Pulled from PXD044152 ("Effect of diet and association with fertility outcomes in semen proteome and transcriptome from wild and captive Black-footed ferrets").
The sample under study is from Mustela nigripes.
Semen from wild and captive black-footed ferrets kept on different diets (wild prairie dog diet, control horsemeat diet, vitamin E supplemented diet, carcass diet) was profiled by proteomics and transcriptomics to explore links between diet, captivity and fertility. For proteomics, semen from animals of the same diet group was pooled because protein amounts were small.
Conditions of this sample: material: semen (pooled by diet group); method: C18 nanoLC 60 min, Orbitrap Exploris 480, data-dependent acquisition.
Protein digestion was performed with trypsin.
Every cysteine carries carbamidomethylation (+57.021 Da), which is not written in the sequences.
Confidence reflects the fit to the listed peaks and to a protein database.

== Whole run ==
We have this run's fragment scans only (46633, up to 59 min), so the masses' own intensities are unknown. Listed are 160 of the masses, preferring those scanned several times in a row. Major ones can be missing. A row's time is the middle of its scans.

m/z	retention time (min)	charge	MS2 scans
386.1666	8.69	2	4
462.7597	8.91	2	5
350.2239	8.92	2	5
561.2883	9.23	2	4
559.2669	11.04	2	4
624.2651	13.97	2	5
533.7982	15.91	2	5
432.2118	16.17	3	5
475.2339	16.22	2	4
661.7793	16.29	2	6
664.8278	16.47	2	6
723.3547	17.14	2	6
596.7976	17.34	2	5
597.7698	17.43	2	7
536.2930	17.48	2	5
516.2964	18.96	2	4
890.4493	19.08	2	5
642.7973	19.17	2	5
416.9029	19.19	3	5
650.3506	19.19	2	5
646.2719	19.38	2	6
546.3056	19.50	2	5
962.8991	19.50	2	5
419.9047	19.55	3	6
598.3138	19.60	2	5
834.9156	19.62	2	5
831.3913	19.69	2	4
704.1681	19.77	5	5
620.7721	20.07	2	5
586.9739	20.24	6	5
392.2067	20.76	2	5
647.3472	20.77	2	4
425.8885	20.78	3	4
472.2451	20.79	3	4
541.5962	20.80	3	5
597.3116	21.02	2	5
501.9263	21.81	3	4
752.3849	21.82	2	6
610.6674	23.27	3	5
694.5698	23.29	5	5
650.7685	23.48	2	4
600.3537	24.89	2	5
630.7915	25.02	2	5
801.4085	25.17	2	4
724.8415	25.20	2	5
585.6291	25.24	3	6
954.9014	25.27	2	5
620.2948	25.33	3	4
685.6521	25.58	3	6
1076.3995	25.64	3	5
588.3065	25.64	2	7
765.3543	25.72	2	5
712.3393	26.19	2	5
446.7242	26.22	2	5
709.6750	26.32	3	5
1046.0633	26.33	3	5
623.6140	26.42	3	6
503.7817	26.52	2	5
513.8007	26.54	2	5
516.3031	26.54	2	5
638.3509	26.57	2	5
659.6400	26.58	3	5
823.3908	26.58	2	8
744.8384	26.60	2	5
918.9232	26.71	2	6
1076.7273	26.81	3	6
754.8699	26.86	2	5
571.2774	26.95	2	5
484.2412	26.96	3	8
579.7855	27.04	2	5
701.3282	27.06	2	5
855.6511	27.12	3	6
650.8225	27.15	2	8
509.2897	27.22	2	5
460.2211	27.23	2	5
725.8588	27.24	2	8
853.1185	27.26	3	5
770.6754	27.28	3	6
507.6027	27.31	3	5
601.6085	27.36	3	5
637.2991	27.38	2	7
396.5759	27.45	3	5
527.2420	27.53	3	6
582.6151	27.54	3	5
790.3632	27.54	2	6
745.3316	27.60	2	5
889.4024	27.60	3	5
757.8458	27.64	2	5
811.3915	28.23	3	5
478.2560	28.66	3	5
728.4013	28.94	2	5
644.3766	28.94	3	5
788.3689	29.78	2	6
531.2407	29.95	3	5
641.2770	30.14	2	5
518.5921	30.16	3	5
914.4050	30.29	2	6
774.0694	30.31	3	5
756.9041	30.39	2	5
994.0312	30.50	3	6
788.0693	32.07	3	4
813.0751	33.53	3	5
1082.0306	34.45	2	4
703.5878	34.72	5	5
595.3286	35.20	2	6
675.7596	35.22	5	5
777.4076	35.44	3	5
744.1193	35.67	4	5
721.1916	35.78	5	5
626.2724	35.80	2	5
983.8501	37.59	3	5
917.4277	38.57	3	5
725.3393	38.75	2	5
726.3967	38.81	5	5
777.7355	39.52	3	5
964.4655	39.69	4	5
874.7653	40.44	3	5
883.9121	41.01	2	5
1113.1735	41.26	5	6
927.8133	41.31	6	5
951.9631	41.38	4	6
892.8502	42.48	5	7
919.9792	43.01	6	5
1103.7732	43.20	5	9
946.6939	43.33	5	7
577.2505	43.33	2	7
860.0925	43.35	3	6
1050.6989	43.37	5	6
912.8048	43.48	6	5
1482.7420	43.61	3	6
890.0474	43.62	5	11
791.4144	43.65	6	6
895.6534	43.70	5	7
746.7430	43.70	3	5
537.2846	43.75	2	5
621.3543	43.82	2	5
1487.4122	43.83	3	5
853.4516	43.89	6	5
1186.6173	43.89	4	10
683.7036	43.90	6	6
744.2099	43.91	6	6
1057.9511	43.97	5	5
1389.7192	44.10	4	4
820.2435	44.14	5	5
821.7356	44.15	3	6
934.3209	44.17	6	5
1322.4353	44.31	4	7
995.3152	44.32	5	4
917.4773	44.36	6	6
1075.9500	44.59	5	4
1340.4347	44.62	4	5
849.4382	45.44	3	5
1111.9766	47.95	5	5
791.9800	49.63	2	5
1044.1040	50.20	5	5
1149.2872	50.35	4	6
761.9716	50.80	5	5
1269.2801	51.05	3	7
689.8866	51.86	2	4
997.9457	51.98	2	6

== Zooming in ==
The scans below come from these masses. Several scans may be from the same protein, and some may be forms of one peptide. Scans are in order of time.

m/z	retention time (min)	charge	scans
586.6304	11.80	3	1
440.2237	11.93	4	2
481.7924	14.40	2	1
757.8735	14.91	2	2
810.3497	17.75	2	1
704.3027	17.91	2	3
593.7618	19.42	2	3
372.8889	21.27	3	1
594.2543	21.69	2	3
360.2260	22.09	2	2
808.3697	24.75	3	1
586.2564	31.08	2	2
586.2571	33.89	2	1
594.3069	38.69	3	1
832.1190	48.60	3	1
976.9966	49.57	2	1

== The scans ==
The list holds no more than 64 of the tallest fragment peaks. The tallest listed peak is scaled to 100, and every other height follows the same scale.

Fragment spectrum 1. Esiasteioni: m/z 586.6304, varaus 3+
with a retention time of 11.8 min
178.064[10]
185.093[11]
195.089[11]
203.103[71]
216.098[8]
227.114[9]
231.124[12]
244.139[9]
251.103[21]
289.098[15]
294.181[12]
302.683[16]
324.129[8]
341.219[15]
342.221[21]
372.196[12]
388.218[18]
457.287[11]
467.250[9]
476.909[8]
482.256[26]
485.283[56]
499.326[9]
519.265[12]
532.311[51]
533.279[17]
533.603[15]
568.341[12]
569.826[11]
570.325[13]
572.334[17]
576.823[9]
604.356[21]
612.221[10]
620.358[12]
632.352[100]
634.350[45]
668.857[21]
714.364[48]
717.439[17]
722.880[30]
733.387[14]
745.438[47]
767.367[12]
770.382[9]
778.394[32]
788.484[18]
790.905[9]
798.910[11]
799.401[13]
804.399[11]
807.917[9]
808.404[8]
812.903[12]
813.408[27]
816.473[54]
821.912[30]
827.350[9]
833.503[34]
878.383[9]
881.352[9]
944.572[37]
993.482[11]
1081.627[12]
Putative peptide: SRGALFLAKHGECQSP (confidence 0.99)
From: Double-headed protease inhibitor, submandibular gland (LOC101672856, A0A8U0SRW8, Mustela putorius)
Fragment ions: 185.093 (y2-H2O) | 195.089 (int HG) | 203.103 (y2) | 216.098 (int QS) | 227.114 (b2-NH3) | 244.139 (b2) | 289.098 (int CQ) | 324.129 (int HGE) | 372.196 (b4) | 457.287 (a5) | 485.283 (b5) | 532.311 (b10-H2O²⁺) | 569.826 (b11²⁺) | 570.325 (b11²⁺ iso1) | 604.356 (a6) | 632.352 (b6) | 634.350 (b12²⁺) | 714.364 (b13²⁺) | 717.439 (a7) | 745.438 (b7) | 778.394 (b14²⁺) | 788.484 (a8) | 812.903 (b15-H2O²⁺) | 816.473 (b8) | 821.912 (b15²⁺) | 944.572 (b9) | 1081.627 (b10)

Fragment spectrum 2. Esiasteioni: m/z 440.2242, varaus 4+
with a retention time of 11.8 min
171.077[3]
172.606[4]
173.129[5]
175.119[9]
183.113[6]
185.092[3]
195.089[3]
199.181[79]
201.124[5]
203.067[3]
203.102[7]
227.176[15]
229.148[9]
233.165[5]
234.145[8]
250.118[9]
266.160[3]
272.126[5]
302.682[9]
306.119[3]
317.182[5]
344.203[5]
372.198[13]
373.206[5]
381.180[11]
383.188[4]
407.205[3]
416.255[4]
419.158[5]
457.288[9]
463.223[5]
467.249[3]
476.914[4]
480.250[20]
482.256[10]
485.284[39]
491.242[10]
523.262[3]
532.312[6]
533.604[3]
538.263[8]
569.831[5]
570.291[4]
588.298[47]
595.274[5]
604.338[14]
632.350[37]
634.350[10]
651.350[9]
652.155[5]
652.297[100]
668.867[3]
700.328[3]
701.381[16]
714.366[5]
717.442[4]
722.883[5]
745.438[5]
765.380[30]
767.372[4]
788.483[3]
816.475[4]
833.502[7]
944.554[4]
The same neutral mass as scan 1, in a different charge state and at about the same time. Shared peaks include that scan's b6, b7, b8, b9, b11²⁺, b12²⁺, b13²⁺ and y2.
Putative peptide: SRGALFLAKHGECQSP (confidence 0.99)
From: Double-headed protease inhibitor, submandibular gland (LOC101672856, A0A8U0SRW8, Mustela putorius)
Fragment ions: 185.092 (y2-H2O) | 203.102 (y2) | 234.145 (b5-H2O²⁺) | 344.203 (a4) | 372.198 (b4) | 457.288 (a5) | 485.284 (b5) | 532.312 (b10-H2O²⁺) | 569.831 (b11²⁺) | 632.350 (b6) | 634.350 (b12²⁺) | 714.366 (b13²⁺) | 717.442 (a7) | 745.438 (b7) | 788.483 (a8) | 816.475 (b8) | 944.554 (b9)

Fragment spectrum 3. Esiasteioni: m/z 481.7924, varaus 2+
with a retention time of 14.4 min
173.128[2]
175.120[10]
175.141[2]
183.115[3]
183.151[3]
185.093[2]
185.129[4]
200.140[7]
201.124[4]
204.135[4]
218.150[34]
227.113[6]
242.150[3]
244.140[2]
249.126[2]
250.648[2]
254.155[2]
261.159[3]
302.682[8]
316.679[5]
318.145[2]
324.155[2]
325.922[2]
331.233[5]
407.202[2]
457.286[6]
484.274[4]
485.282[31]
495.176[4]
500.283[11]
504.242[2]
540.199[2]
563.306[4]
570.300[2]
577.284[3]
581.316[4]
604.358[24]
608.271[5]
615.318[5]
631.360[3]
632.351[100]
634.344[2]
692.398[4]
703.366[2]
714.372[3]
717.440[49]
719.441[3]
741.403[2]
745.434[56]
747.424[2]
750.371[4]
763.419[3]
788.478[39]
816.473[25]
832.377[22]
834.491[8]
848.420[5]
Against scan 2, the neutral mass is about 795.30 Da lighter. Recurring here: scan 2's b5, b6, b7 and b8.
Putative peptide: SRGALFLAK (confidence 0.75)
From: Double-headed protease inhibitor, submandibular gland (LOC101672856, A0A8U0SRW8, Mustela putorius), if the peptide is right
Fragment ions: 185.129 (int AL) | 200.140 (y2-H2O) | 201.124 (y2-NH3) | 218.150 (y2) | 227.113 (b2-NH3) | 242.150 (int GAL) | 244.140 (b2) | 261.159 (int LF) | 316.679 (b6²⁺) | 331.233 (y3) | 457.286 (a5) | 485.282 (b5) | 604.358 (a6) | 615.318 (b6-NH3) | 632.351 (b6) | 717.440 (a7) | 719.441 (y7) | 745.434 (b7) | 788.478 (a8) | 816.473 (b8)

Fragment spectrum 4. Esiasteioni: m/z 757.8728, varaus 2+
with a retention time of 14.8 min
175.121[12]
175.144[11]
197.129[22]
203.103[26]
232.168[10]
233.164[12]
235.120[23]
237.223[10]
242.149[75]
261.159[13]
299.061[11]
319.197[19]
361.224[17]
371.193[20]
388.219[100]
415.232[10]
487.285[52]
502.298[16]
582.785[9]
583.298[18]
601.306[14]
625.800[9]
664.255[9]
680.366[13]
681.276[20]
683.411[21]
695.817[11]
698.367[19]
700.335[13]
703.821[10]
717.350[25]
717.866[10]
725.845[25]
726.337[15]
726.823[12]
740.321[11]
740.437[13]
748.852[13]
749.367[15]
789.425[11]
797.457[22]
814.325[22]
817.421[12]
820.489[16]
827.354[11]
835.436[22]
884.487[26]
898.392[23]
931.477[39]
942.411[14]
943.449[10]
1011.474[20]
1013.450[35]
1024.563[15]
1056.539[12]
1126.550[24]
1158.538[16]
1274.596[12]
Against scan 2, this peptide measures about 243.14 Da lighter. The peaks in common include that scan's y2. Shifted by that mass: that scan's b5 to 242.149 (b3 here), b7 to 502.298 (b5 here).
Putative peptide: GALFLAKHGECQSP (confidence 0.98)
From: Double-headed protease inhibitor, submandibular gland (LOC101672856, A0A8U0SRW8, Mustela putorius)
Fragment ions: 203.103 (y2) | 242.149 (b3) | 502.298 (b5) | 683.411 (b7-H2O) | 700.335 (b13²⁺) | 749.367 (prec-NH3²⁺) | 814.325 (y7) | 820.489 (b8-H2O) | 942.411 (y8) | 1013.450 (y9) | 1024.563 (b10) | 1126.550 (y10)

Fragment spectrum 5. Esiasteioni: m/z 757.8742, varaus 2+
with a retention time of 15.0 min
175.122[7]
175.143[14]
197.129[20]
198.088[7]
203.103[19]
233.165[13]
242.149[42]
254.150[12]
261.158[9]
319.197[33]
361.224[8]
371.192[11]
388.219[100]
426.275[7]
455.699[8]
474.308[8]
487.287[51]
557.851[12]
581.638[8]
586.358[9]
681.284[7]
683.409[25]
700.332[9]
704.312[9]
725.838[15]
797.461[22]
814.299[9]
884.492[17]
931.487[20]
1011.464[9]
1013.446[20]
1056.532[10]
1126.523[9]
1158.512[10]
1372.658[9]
The same precursor as scan 4 and at about the same time. The peaks in common include scan 4's b3, b13²⁺, y2 and y9.
Putative peptide: GALFLAKHGECQSP (confidence 0.90)
From: Double-headed protease inhibitor, submandibular gland (LOC101672856, A0A8U0SRW8, Mustela putorius)
Fragment ions: 203.103 (y2) | 242.149 (b3) | 700.332 (b13²⁺) | 814.299 (y7) | 1013.446 (y9) | 1126.523 (y10)

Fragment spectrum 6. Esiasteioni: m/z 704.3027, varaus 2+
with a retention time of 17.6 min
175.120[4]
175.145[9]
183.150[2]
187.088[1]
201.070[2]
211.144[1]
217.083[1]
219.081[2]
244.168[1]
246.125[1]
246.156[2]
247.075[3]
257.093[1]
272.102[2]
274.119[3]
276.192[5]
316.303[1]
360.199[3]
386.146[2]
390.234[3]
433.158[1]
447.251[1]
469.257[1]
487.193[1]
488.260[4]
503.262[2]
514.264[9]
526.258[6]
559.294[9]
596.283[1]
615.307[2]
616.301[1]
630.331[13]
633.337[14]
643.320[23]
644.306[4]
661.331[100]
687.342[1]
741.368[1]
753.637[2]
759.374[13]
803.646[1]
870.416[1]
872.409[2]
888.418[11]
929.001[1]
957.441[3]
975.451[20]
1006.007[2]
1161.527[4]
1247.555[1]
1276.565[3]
Putative peptide: MDWSEEAAQNAR (confidence 0.99)
From: Cysteine-rich secretory protein 1 (CRISP1, M3YCJ4, Mustela putorius)
Fragment ions: 175.120 (y1) | 219.081 (a2) | 246.156 (y2) | 247.075 (b2) | 360.199 (y3) | 433.158 (b3) | 488.260 (y4) | 559.294 (y5) | 630.331 (y6) | 741.368 (y7-H2O) | 759.374 (y7) | 870.416 (y8-H2O) | 888.418 (y8) | 957.441 (y9-H2O) | 975.451 (y9) | 1161.527 (y10) | 1276.565 (y11)

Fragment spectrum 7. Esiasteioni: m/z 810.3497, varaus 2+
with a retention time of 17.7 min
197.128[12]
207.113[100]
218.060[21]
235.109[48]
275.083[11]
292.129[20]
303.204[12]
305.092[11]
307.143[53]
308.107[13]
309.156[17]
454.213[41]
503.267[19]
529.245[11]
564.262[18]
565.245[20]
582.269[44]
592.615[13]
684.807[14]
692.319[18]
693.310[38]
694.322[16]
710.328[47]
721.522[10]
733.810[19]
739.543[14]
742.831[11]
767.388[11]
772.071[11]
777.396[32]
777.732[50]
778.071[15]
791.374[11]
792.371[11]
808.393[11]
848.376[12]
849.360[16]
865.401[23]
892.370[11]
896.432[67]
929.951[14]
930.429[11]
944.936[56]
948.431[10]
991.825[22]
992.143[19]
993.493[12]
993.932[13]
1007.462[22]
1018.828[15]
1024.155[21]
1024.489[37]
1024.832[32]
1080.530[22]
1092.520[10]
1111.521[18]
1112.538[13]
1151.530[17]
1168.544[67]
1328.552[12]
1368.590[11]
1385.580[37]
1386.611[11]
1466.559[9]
Putative peptide: SFGCGSQSVQQFCK (confidence 0.99)
From: Cysteine-rich secretory protein 1 (CRISP1, M3YCJ4, Mustela putorius)
Fragment ions: 207.113 (a2) | 218.060 (int GC) | 235.109 (b2) | 275.083 (int GCG) | 292.129 (b3) | 305.092 (int CGS) | 307.143 (y2) | 308.107 (int FC) | 454.213 (y3) | 564.262 (y4-H2O) | 565.245 (y4-NH3) | 582.269 (y4) | 693.310 (y12²⁺) | 710.328 (y5) | 792.371 (y6-NH3) | 892.370 (b9-H2O) | 896.432 (y7) | 1007.462 (y8-NH3) | 1024.489 (y8) | 1111.521 (y9) | 1151.530 (y10-NH3) | 1168.544 (y10) | 1385.580 (y12)

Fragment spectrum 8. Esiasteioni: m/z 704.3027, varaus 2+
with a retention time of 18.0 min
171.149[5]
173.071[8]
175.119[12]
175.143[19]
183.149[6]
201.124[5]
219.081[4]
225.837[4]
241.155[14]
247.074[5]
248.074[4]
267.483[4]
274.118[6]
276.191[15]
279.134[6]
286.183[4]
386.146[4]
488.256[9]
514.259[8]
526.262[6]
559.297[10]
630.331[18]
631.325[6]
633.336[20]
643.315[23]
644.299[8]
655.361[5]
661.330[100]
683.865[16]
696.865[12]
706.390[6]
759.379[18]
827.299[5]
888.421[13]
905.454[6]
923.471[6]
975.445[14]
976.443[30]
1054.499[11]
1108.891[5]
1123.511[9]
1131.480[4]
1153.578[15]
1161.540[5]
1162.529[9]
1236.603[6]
Same precursor as scan 6 and at about the same time. Shared peaks include that scan's y1, y4, y5, y6, y7, y8, y9 and y10.
Putative peptide: MDWSEEAAQNAR (confidence 0.99)
From: Cysteine-rich secretory protein 1 (CRISP1, M3YCJ4, Mustela putorius)
Fragment ions: 175.119 (y1) | 219.081 (a2) | 247.074 (b2) | 488.256 (y4) | 559.297 (y5) | 630.331 (y6) | 759.379 (y7) | 888.421 (y8) | 975.445 (y9) | 1161.540 (y10)

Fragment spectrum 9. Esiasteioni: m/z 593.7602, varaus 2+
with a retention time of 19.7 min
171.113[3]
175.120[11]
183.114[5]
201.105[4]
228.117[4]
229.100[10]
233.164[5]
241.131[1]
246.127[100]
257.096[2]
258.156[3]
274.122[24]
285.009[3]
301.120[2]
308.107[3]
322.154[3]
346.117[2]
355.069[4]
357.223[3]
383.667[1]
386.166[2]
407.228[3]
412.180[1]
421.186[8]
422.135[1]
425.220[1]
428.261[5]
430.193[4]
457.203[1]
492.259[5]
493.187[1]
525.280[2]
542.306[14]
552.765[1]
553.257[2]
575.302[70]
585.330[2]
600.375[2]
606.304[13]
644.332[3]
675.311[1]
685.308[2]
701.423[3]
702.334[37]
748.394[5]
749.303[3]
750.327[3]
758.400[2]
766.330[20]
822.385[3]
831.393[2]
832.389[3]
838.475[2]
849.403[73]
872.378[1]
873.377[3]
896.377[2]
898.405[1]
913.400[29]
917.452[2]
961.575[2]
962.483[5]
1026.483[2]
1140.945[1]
Putative peptide: CLFCNAVM[Oxidation]R (confidence 0.99)
From: Double-headed protease inhibitor, submandibular gland (LOC101672856, A0A8U0SRW8, Mustela putorius)
Fragment ions: 171.113 (int AV) | 175.120 (y1) | 246.127 (a2) | 258.156 (y2-CH4SO) | 274.122 (b2) | 308.107 (int FC) | 322.154 (y2) | 346.117 (int CNA) | 357.223 (y3-CH4SO) | 383.667 (y6²⁺) | 421.186 (b3) | 428.261 (y4-CH4SO) | 457.203 (y7²⁺) | 492.259 (y4) | 493.187 (int FCNA) | 542.306 (y5-CH4SO) | 606.304 (y5) | 702.334 (y6-CH4SO) | 749.303 (y6-NH3) | 766.330 (y6) | 849.403 (y7-CH4SO) | 896.377 (y7-NH3) | 913.400 (y7) | 962.483 (y8-CH4SO) | 1026.483 (y8)

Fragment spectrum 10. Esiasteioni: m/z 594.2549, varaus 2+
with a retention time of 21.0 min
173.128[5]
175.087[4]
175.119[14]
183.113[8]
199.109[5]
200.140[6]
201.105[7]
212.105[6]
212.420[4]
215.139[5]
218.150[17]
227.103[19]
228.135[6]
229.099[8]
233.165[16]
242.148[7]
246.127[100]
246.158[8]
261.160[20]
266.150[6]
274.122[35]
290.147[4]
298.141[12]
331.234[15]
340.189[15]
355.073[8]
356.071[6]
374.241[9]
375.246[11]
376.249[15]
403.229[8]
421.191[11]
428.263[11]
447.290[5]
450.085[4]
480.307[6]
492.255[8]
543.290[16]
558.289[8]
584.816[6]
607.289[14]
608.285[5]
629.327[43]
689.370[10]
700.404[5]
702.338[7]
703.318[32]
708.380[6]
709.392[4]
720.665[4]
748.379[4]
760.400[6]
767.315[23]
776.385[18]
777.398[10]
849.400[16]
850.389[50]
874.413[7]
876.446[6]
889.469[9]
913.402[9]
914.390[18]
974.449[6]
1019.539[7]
Relative to scan 9, the neutral mass is about 0.99 Da heavier. The peaks in common include that scan's b2, b3, y1 and y4. Shifted by that mass: scan 9's y5 to 607.289, y6 to 767.315, y7 to 914.390.
Putative peptide: CLFCN[Deamidated]AVM[Oxidation]R (confidence 0.98)
From: Double-headed protease inhibitor, submandibular gland (LOC101672856, A0A8U0SRW8, Mustela putorius)
Fragment ions: 175.119 (y1) | 246.127 (a2) | 274.122 (b2) | 421.191 (b3) | 428.263 (y4-CH4SO) | 492.255 (y4) | 543.290 (y5-CH4SO) | 607.289 (y5) | 703.318 (y6-CH4SO) | 767.315 (y6) | 850.389 (y7-CH4SO) | 914.390 (y7)

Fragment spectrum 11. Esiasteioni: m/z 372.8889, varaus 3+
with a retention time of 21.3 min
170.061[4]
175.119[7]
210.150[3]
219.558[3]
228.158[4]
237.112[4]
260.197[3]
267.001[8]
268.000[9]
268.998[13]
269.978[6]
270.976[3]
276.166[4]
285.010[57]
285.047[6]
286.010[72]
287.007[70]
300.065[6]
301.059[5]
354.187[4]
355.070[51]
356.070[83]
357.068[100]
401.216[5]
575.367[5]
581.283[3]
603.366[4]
Putative peptide: none found

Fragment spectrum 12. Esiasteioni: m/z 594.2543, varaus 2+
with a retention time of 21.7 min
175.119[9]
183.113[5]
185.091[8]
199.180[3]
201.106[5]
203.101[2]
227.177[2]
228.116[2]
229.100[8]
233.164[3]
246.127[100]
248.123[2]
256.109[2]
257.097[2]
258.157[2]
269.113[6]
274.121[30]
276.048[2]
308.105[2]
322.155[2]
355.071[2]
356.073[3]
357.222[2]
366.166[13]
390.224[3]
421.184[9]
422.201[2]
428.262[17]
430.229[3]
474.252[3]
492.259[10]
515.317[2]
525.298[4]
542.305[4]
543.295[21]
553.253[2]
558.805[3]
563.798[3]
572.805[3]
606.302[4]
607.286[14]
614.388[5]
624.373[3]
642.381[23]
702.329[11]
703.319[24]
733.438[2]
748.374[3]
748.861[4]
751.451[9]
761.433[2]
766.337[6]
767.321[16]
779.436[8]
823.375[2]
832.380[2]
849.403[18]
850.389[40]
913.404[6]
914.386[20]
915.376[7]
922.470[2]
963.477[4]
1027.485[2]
Same precursor as scan 10. Recurring here: scan 10's b2, y1, y4, y5, y6 and y7.
Putative peptide: CLFCN[Deamidated]AVM[Oxidation]R (confidence 0.99)
From: Double-headed protease inhibitor, submandibular gland (LOC101672856, A0A8U0SRW8, Mustela putorius)
Fragment ions: 175.119 (y1) | 246.127 (a2) | 256.109 (b2-H2O) | 258.157 (y2-CH4SO) | 274.121 (b2) | 322.155 (y2) | 357.222 (y3-CH4SO) | 428.262 (y4-CH4SO) | 474.252 (y4-H2O) | 492.259 (y4) | 607.286 (y5) | 703.319 (y6-CH4SO) | 767.321 (y6) | 850.389 (y7-CH4SO) | 914.386 (y7) | 963.477 (y8-CH4SO)

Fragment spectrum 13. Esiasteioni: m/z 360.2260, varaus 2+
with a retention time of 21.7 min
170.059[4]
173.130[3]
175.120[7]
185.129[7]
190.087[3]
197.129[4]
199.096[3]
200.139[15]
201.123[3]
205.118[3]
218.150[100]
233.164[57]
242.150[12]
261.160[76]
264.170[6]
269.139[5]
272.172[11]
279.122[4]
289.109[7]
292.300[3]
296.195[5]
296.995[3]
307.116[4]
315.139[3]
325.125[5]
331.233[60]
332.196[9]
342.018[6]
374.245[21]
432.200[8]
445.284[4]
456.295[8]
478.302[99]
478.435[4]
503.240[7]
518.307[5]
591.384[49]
Against scan 5, the neutral mass is about 795.30 Da lighter. The peaks in common include scan 5's b3. Shifted by that mass: scan 5's y9 to 218.150 (y2 here), y10 to 331.233 (y3 here).
Putative peptide: GALFLAK (confidence 0.65)
From: Double-headed protease inhibitor, submandibular gland (LOC101672856, A0A8U0SRW8, Mustela putorius), if the peptide is right
Fragment ions: 185.129 (int AL) | 200.139 (y2-H2O) | 201.123 (y2-NH3) | 218.150 (y2) | 233.164 (int LF-CO) | 242.150 (b3) | 261.160 (int LF) | 296.195 (y5²⁺) | 331.233 (y3) | 332.196 (int ALF) | 374.245 (int LFL) | 445.284 (int ALFL) | 478.302 (y4) | 591.384 (y5)

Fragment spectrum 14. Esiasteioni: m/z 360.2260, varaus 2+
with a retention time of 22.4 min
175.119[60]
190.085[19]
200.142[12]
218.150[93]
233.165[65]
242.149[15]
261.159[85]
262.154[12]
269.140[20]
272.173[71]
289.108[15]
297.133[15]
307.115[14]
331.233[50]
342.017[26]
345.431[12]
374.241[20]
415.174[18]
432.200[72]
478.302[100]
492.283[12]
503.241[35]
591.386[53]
Relative to scan 5, this peptide measures about 795.30 Da lighter. Recurring here: scan 5's b3. Shifted by that mass: that scan's y9 to 218.150 (y2 here), y10 to 331.233 (y3 here).
Putative peptide: GALFLAK (confidence 0.80)
From: Double-headed protease inhibitor, submandibular gland (LOC101672856, A0A8U0SRW8, Mustela putorius), if the peptide is right
Fragment ions: 218.150 (y2) | 242.149 (b3) | 331.233 (y3) | 374.241 (int LFL) | 478.302 (y4) | 591.386 (y5)

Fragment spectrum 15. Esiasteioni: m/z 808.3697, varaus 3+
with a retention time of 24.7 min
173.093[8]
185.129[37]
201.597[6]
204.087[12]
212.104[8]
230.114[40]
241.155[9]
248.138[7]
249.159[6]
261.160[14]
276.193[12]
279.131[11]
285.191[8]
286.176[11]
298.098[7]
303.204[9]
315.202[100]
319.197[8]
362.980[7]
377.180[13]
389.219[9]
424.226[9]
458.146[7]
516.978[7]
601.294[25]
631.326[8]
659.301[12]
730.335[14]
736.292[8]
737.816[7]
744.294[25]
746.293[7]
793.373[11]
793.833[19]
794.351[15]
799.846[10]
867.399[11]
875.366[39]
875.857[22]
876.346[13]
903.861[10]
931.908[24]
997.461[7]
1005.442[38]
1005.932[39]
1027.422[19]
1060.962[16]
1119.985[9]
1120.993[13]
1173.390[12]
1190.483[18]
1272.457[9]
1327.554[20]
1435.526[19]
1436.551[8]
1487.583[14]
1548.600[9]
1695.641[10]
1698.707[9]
Putative peptide: LATQFLYVCHYCHEGNDPAK (confidence 0.99)
From: Cysteine-rich secretory protein 1 (CRISP1, M3YCJ4, Mustela putorius)
Fragment ions: 173.093 (int AT) | 185.129 (b2) | 212.104 (int TQ-H2O) | 230.114 (int TQ) | 261.160 (int FL) | 286.176 (b3) | 298.098 (int CH) | 315.202 (y3) | 377.180 (int TQF) | 389.219 (int QFL) | 424.226 (int FLY) | 601.294 (y6) | 730.335 (y7) | 744.294 (y12²⁺) | 793.833 (y13²⁺) | 867.399 (y8) | 875.366 (y14²⁺) | 931.908 (y15²⁺) | 1005.442 (y16²⁺) | 1027.422 (y9) | 1060.962 (y17-NH3²⁺) | 1119.985 (y18²⁺) | 1190.483 (y10) | 1327.554 (y11) | 1487.583 (y12)

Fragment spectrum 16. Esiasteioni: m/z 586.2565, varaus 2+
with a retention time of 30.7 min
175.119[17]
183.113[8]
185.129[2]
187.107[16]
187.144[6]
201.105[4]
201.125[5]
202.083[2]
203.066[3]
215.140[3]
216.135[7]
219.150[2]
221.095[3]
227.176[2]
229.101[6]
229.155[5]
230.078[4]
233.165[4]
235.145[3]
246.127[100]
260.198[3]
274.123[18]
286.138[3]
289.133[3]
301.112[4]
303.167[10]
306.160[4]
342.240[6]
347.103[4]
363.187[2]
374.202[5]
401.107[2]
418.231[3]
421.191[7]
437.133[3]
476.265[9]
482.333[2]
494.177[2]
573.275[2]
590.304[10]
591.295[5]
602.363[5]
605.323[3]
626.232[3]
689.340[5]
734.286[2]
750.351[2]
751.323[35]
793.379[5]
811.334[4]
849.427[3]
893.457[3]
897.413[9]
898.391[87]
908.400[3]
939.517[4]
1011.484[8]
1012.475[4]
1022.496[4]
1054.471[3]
Relative to scan 12, this peptide measures about 16.00 Da lighter. Shared peaks include that scan's b2 and y1. Shifted by that mass: that scan's y2 to 306.160, y4 to 476.265, y5 to 591.295, y6 to 751.323, y7 to 898.391.
Putative peptide: CLFCN[Deamidated]AVMR (confidence 0.99)
From: Double-headed protease inhibitor, submandibular gland (LOC101672856, A0A8U0SRW8, Mustela putorius)
Fragment ions: 175.119 (y1) | 246.127 (a2) | 274.123 (b2) | 286.138 (int N[Deamidated]AV) | 289.133 (y2-NH3) | 306.160 (y2) | 347.103 (int CN[Deamidated]A) | 421.191 (b3) | 476.265 (y4) | 591.295 (y5) | 751.323 (y6) | 898.391 (y7) | 1011.484 (y8)

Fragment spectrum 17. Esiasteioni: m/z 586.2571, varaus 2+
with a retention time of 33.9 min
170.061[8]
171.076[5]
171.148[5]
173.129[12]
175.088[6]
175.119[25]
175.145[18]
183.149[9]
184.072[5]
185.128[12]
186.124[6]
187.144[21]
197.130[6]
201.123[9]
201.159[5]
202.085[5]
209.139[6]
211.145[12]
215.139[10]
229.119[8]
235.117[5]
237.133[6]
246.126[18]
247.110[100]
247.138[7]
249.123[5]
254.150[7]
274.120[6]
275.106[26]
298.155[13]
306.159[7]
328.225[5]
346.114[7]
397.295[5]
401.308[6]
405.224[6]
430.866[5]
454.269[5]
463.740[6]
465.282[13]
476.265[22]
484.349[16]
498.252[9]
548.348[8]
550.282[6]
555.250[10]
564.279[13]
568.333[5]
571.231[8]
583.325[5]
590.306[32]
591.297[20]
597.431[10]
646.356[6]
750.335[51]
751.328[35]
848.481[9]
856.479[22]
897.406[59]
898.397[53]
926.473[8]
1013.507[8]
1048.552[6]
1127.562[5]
Putative peptide: CLFCN[Deamidated]AVMR (confidence 0.40); CLFCNAVMR selected as M+1 (confidence 0.05)
A deamidated peptide is hard to tell from a heavier isotope of the unmodified one.
From: Double-headed protease inhibitor, submandibular gland (LOC101672856, A0A8U0SRW8, Mustela putorius), if the peptide is right
Fragment ions (first sequence): 175.119 (y1) | 246.126 (a2) | 274.120 (b2) | 306.159 (y2) | 405.224 (y3) | 476.265 (y4) | 591.297 (y5) | 751.328 (y6) | 898.397 (y7)

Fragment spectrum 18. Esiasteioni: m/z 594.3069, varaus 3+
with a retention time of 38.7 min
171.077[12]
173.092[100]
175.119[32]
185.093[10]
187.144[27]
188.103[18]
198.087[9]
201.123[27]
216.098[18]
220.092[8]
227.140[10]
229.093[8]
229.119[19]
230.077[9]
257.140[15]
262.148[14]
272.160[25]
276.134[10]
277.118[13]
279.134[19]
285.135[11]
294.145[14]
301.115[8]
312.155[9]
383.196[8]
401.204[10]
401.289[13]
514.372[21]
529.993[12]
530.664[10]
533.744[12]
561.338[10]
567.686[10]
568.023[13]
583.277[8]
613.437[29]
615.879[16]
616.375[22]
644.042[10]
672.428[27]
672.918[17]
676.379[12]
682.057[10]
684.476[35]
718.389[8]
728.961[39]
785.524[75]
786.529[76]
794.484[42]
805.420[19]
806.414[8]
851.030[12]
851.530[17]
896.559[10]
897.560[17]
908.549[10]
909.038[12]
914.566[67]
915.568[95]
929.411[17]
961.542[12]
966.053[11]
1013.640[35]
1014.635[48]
Putative peptide: HFGPDFLDHVVLAADK (confidence 0.90)
From: 5'(3')-deoxyribonucleotidase, mitochondrial isoform X1 (NT5M, A0A8U0NCH4, Mustela putorius)
Fragment ions: 257.140 (a2) | 285.135 (b2) | 533.744 (b9²⁺) | 583.277 (b10²⁺) | 616.375 (y6) | 929.411 (b8)
Probable co-eluting peptide: TAVETAVLLLR, 2+, precursor 593.36. Ions: 173.092 (b2) | 175.119 (y1) | 272.160 (b3) | 401.204 (b4) | 401.289 (y3) | 514.372 (y4) | 684.476 (y6) | 785.524 (y7) | 914.566 (y8) | 1013.640 (y9)

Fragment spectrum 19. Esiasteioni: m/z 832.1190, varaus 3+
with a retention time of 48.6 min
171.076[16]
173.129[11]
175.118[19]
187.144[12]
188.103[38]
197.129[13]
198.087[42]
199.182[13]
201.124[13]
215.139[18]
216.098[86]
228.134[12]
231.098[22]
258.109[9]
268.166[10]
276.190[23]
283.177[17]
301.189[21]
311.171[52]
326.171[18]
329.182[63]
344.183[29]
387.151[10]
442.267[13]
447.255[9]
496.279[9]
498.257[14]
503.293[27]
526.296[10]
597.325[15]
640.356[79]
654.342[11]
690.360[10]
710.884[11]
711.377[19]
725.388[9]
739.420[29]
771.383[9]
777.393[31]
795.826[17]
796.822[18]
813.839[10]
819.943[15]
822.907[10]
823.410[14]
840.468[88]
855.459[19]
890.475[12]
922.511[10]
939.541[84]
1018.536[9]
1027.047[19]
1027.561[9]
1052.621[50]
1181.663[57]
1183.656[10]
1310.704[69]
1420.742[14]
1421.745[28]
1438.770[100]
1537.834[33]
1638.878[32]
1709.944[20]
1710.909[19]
Putative peptide: NTLLTELATVQEEIVTVHNTLR (confidence 0.99)
From: Cysteine-rich secretory protein 1 (CRISP1, M3YCJ4, Mustela putorius)
Fragment ions: 173.129 (int TV-CO) | 175.118 (y1) | 187.144 (int TL-CO) | 188.103 (a2) | 197.129 (int TL-H2O) | 198.087 (b2-H2O) | 201.124 (int TV) | 215.139 (int TL) | 216.098 (b2) | 228.134 (int VQ) | 231.098 (int TE) | 258.109 (int QE) | 301.189 (a3) | 311.171 (b3-H2O) | 326.171 (int LTE-H2O) | 329.182 (b3) | 344.183 (int LTE) | 387.151 (int QEE) | 442.267 (b4) | 503.293 (y4) | 640.356 (y5) | 654.342 (b6-H2O) | 710.884 (y12-H2O²⁺) | 711.377 (y12-NH3²⁺) | 739.420 (y6) | 819.943 (y14²⁺) | 840.468 (y7) | 855.459 (y15²⁺) | 922.511 (y8-NH3) | 939.541 (y8) | 1018.536 (y18-NH3²⁺) | 1027.047 (y18²⁺) | 1052.621 (y9) | 1181.663 (y10) | 1310.704 (y11) | 1420.742 (y12-H2O) | 1421.745 (y12-NH3) | 1438.770 (y12) | 1537.834 (y13) | 1638.878 (y14)

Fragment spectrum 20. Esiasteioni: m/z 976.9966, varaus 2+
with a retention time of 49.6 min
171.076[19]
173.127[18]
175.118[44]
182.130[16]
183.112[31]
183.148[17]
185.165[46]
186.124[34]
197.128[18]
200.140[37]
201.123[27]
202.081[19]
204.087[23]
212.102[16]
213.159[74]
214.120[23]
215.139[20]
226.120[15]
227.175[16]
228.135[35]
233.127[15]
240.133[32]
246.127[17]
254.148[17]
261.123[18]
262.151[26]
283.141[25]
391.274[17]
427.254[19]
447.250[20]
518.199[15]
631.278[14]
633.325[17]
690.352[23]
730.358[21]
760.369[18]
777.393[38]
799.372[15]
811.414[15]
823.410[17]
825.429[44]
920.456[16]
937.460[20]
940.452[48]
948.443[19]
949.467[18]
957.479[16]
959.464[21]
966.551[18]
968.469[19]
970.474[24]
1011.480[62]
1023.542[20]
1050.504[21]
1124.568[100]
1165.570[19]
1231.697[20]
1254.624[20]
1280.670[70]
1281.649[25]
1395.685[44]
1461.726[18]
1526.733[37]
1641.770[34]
Putative peptide: VLVDMDGVLADFEGGFLR (confidence 0.99)
From: 5'(3')-deoxyribonucleotidase, mitochondrial isoform X1 (NT5M, A0A8U0NCH4, Mustela putorius)
Fragment ions: 175.118 (y1) | 185.165 (a2) | 213.159 (b2) | 427.254 (b4) | 730.358 (b7) | 811.414 (b8-H2O) | 825.429 (y7) | 940.452 (y8) | 968.469 (prec-NH3²⁺) | 1011.480 (y9) | 1124.568 (y10) | 1280.670 (y12) | 1395.685 (y13) | 1526.733 (y14) | 1641.770 (y15)

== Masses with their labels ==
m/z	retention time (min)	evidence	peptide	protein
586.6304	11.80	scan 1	SRGALFLAKHGECQSP	Double-headed protease inhibitor, submandibular gland (A0A8U0SRW8)
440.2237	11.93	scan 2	SRGALFLAKHGECQSP	Double-headed protease inhibitor, submandibular gland (A0A8U0SRW8)
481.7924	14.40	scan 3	SRGALFLAK (uncertain)	Double-headed protease inhibitor, submandibular gland (A0A8U0SRW8), if the peptide is right
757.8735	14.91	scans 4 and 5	GALFLAKHGECQSP	Double-headed protease inhibitor, submandibular gland (A0A8U0SRW8)
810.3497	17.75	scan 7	SFGCGSQSVQQFCK	CRISP1
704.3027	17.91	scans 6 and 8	MDWSEEAAQNAR	CRISP1
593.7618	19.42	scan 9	CLFCNAVM[Oxidation]R	Double-headed protease inhibitor, submandibular gland (A0A8U0SRW8)
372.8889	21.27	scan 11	unassigned	-
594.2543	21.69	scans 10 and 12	CLFCN[Deamidated]AVM[Oxidation]R	Double-headed protease inhibitor, submandibular gland (A0A8U0SRW8)
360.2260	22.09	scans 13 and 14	GALFLAK (uncertain)	Double-headed protease inhibitor, submandibular gland (A0A8U0SRW8), if the peptide is right
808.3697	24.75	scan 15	LATQFLYVCHYCHEGNDPAK	CRISP1
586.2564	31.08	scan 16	CLFCN[Deamidated]AVMR	Double-headed protease inhibitor, submandibular gland (A0A8U0SRW8)
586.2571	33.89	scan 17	CLFCN[Deamidated]AVMR (only a guess)	Double-headed protease inhibitor, submandibular gland (A0A8U0SRW8), if the peptide is right
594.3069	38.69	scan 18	HFGPDFLDHVVLAADK	NT5M
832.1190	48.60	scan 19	NTLLTELATVQEEIVTVHNTLR	CRISP1
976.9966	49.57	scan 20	VLVDMDGVLADFEGGFLR	NT5M

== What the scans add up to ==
- Scans 1, 2, 4, 5, 9, 10, 12 and 16: 3 peptides of Double-headed protease inhibitor, submandibular gland (LOC101672856, A0A8U0SRW8, Mustela putorius). These scans cover residues 137-161 of its 161 residues. Scans 3, 13, 14 and 17 may belong here too.
- Scans 6, 7, 8, 15 and 19: 4 peptides of Cysteine-rich secretory protein 1 (CRISP1, M3YCJ4, Mustela putorius). These scans cover residues 34-55, 68-79, 168-187 and 229-242 of its 252 residues.
- Scans 18 and 20: 2 peptides of 5'(3')-deoxyribonucleotidase, mitochondrial isoform X1 (NT5M, A0A8U0NCH4, Mustela putorius). These scans cover residues 39-56 and 151-166 of its 235 residues.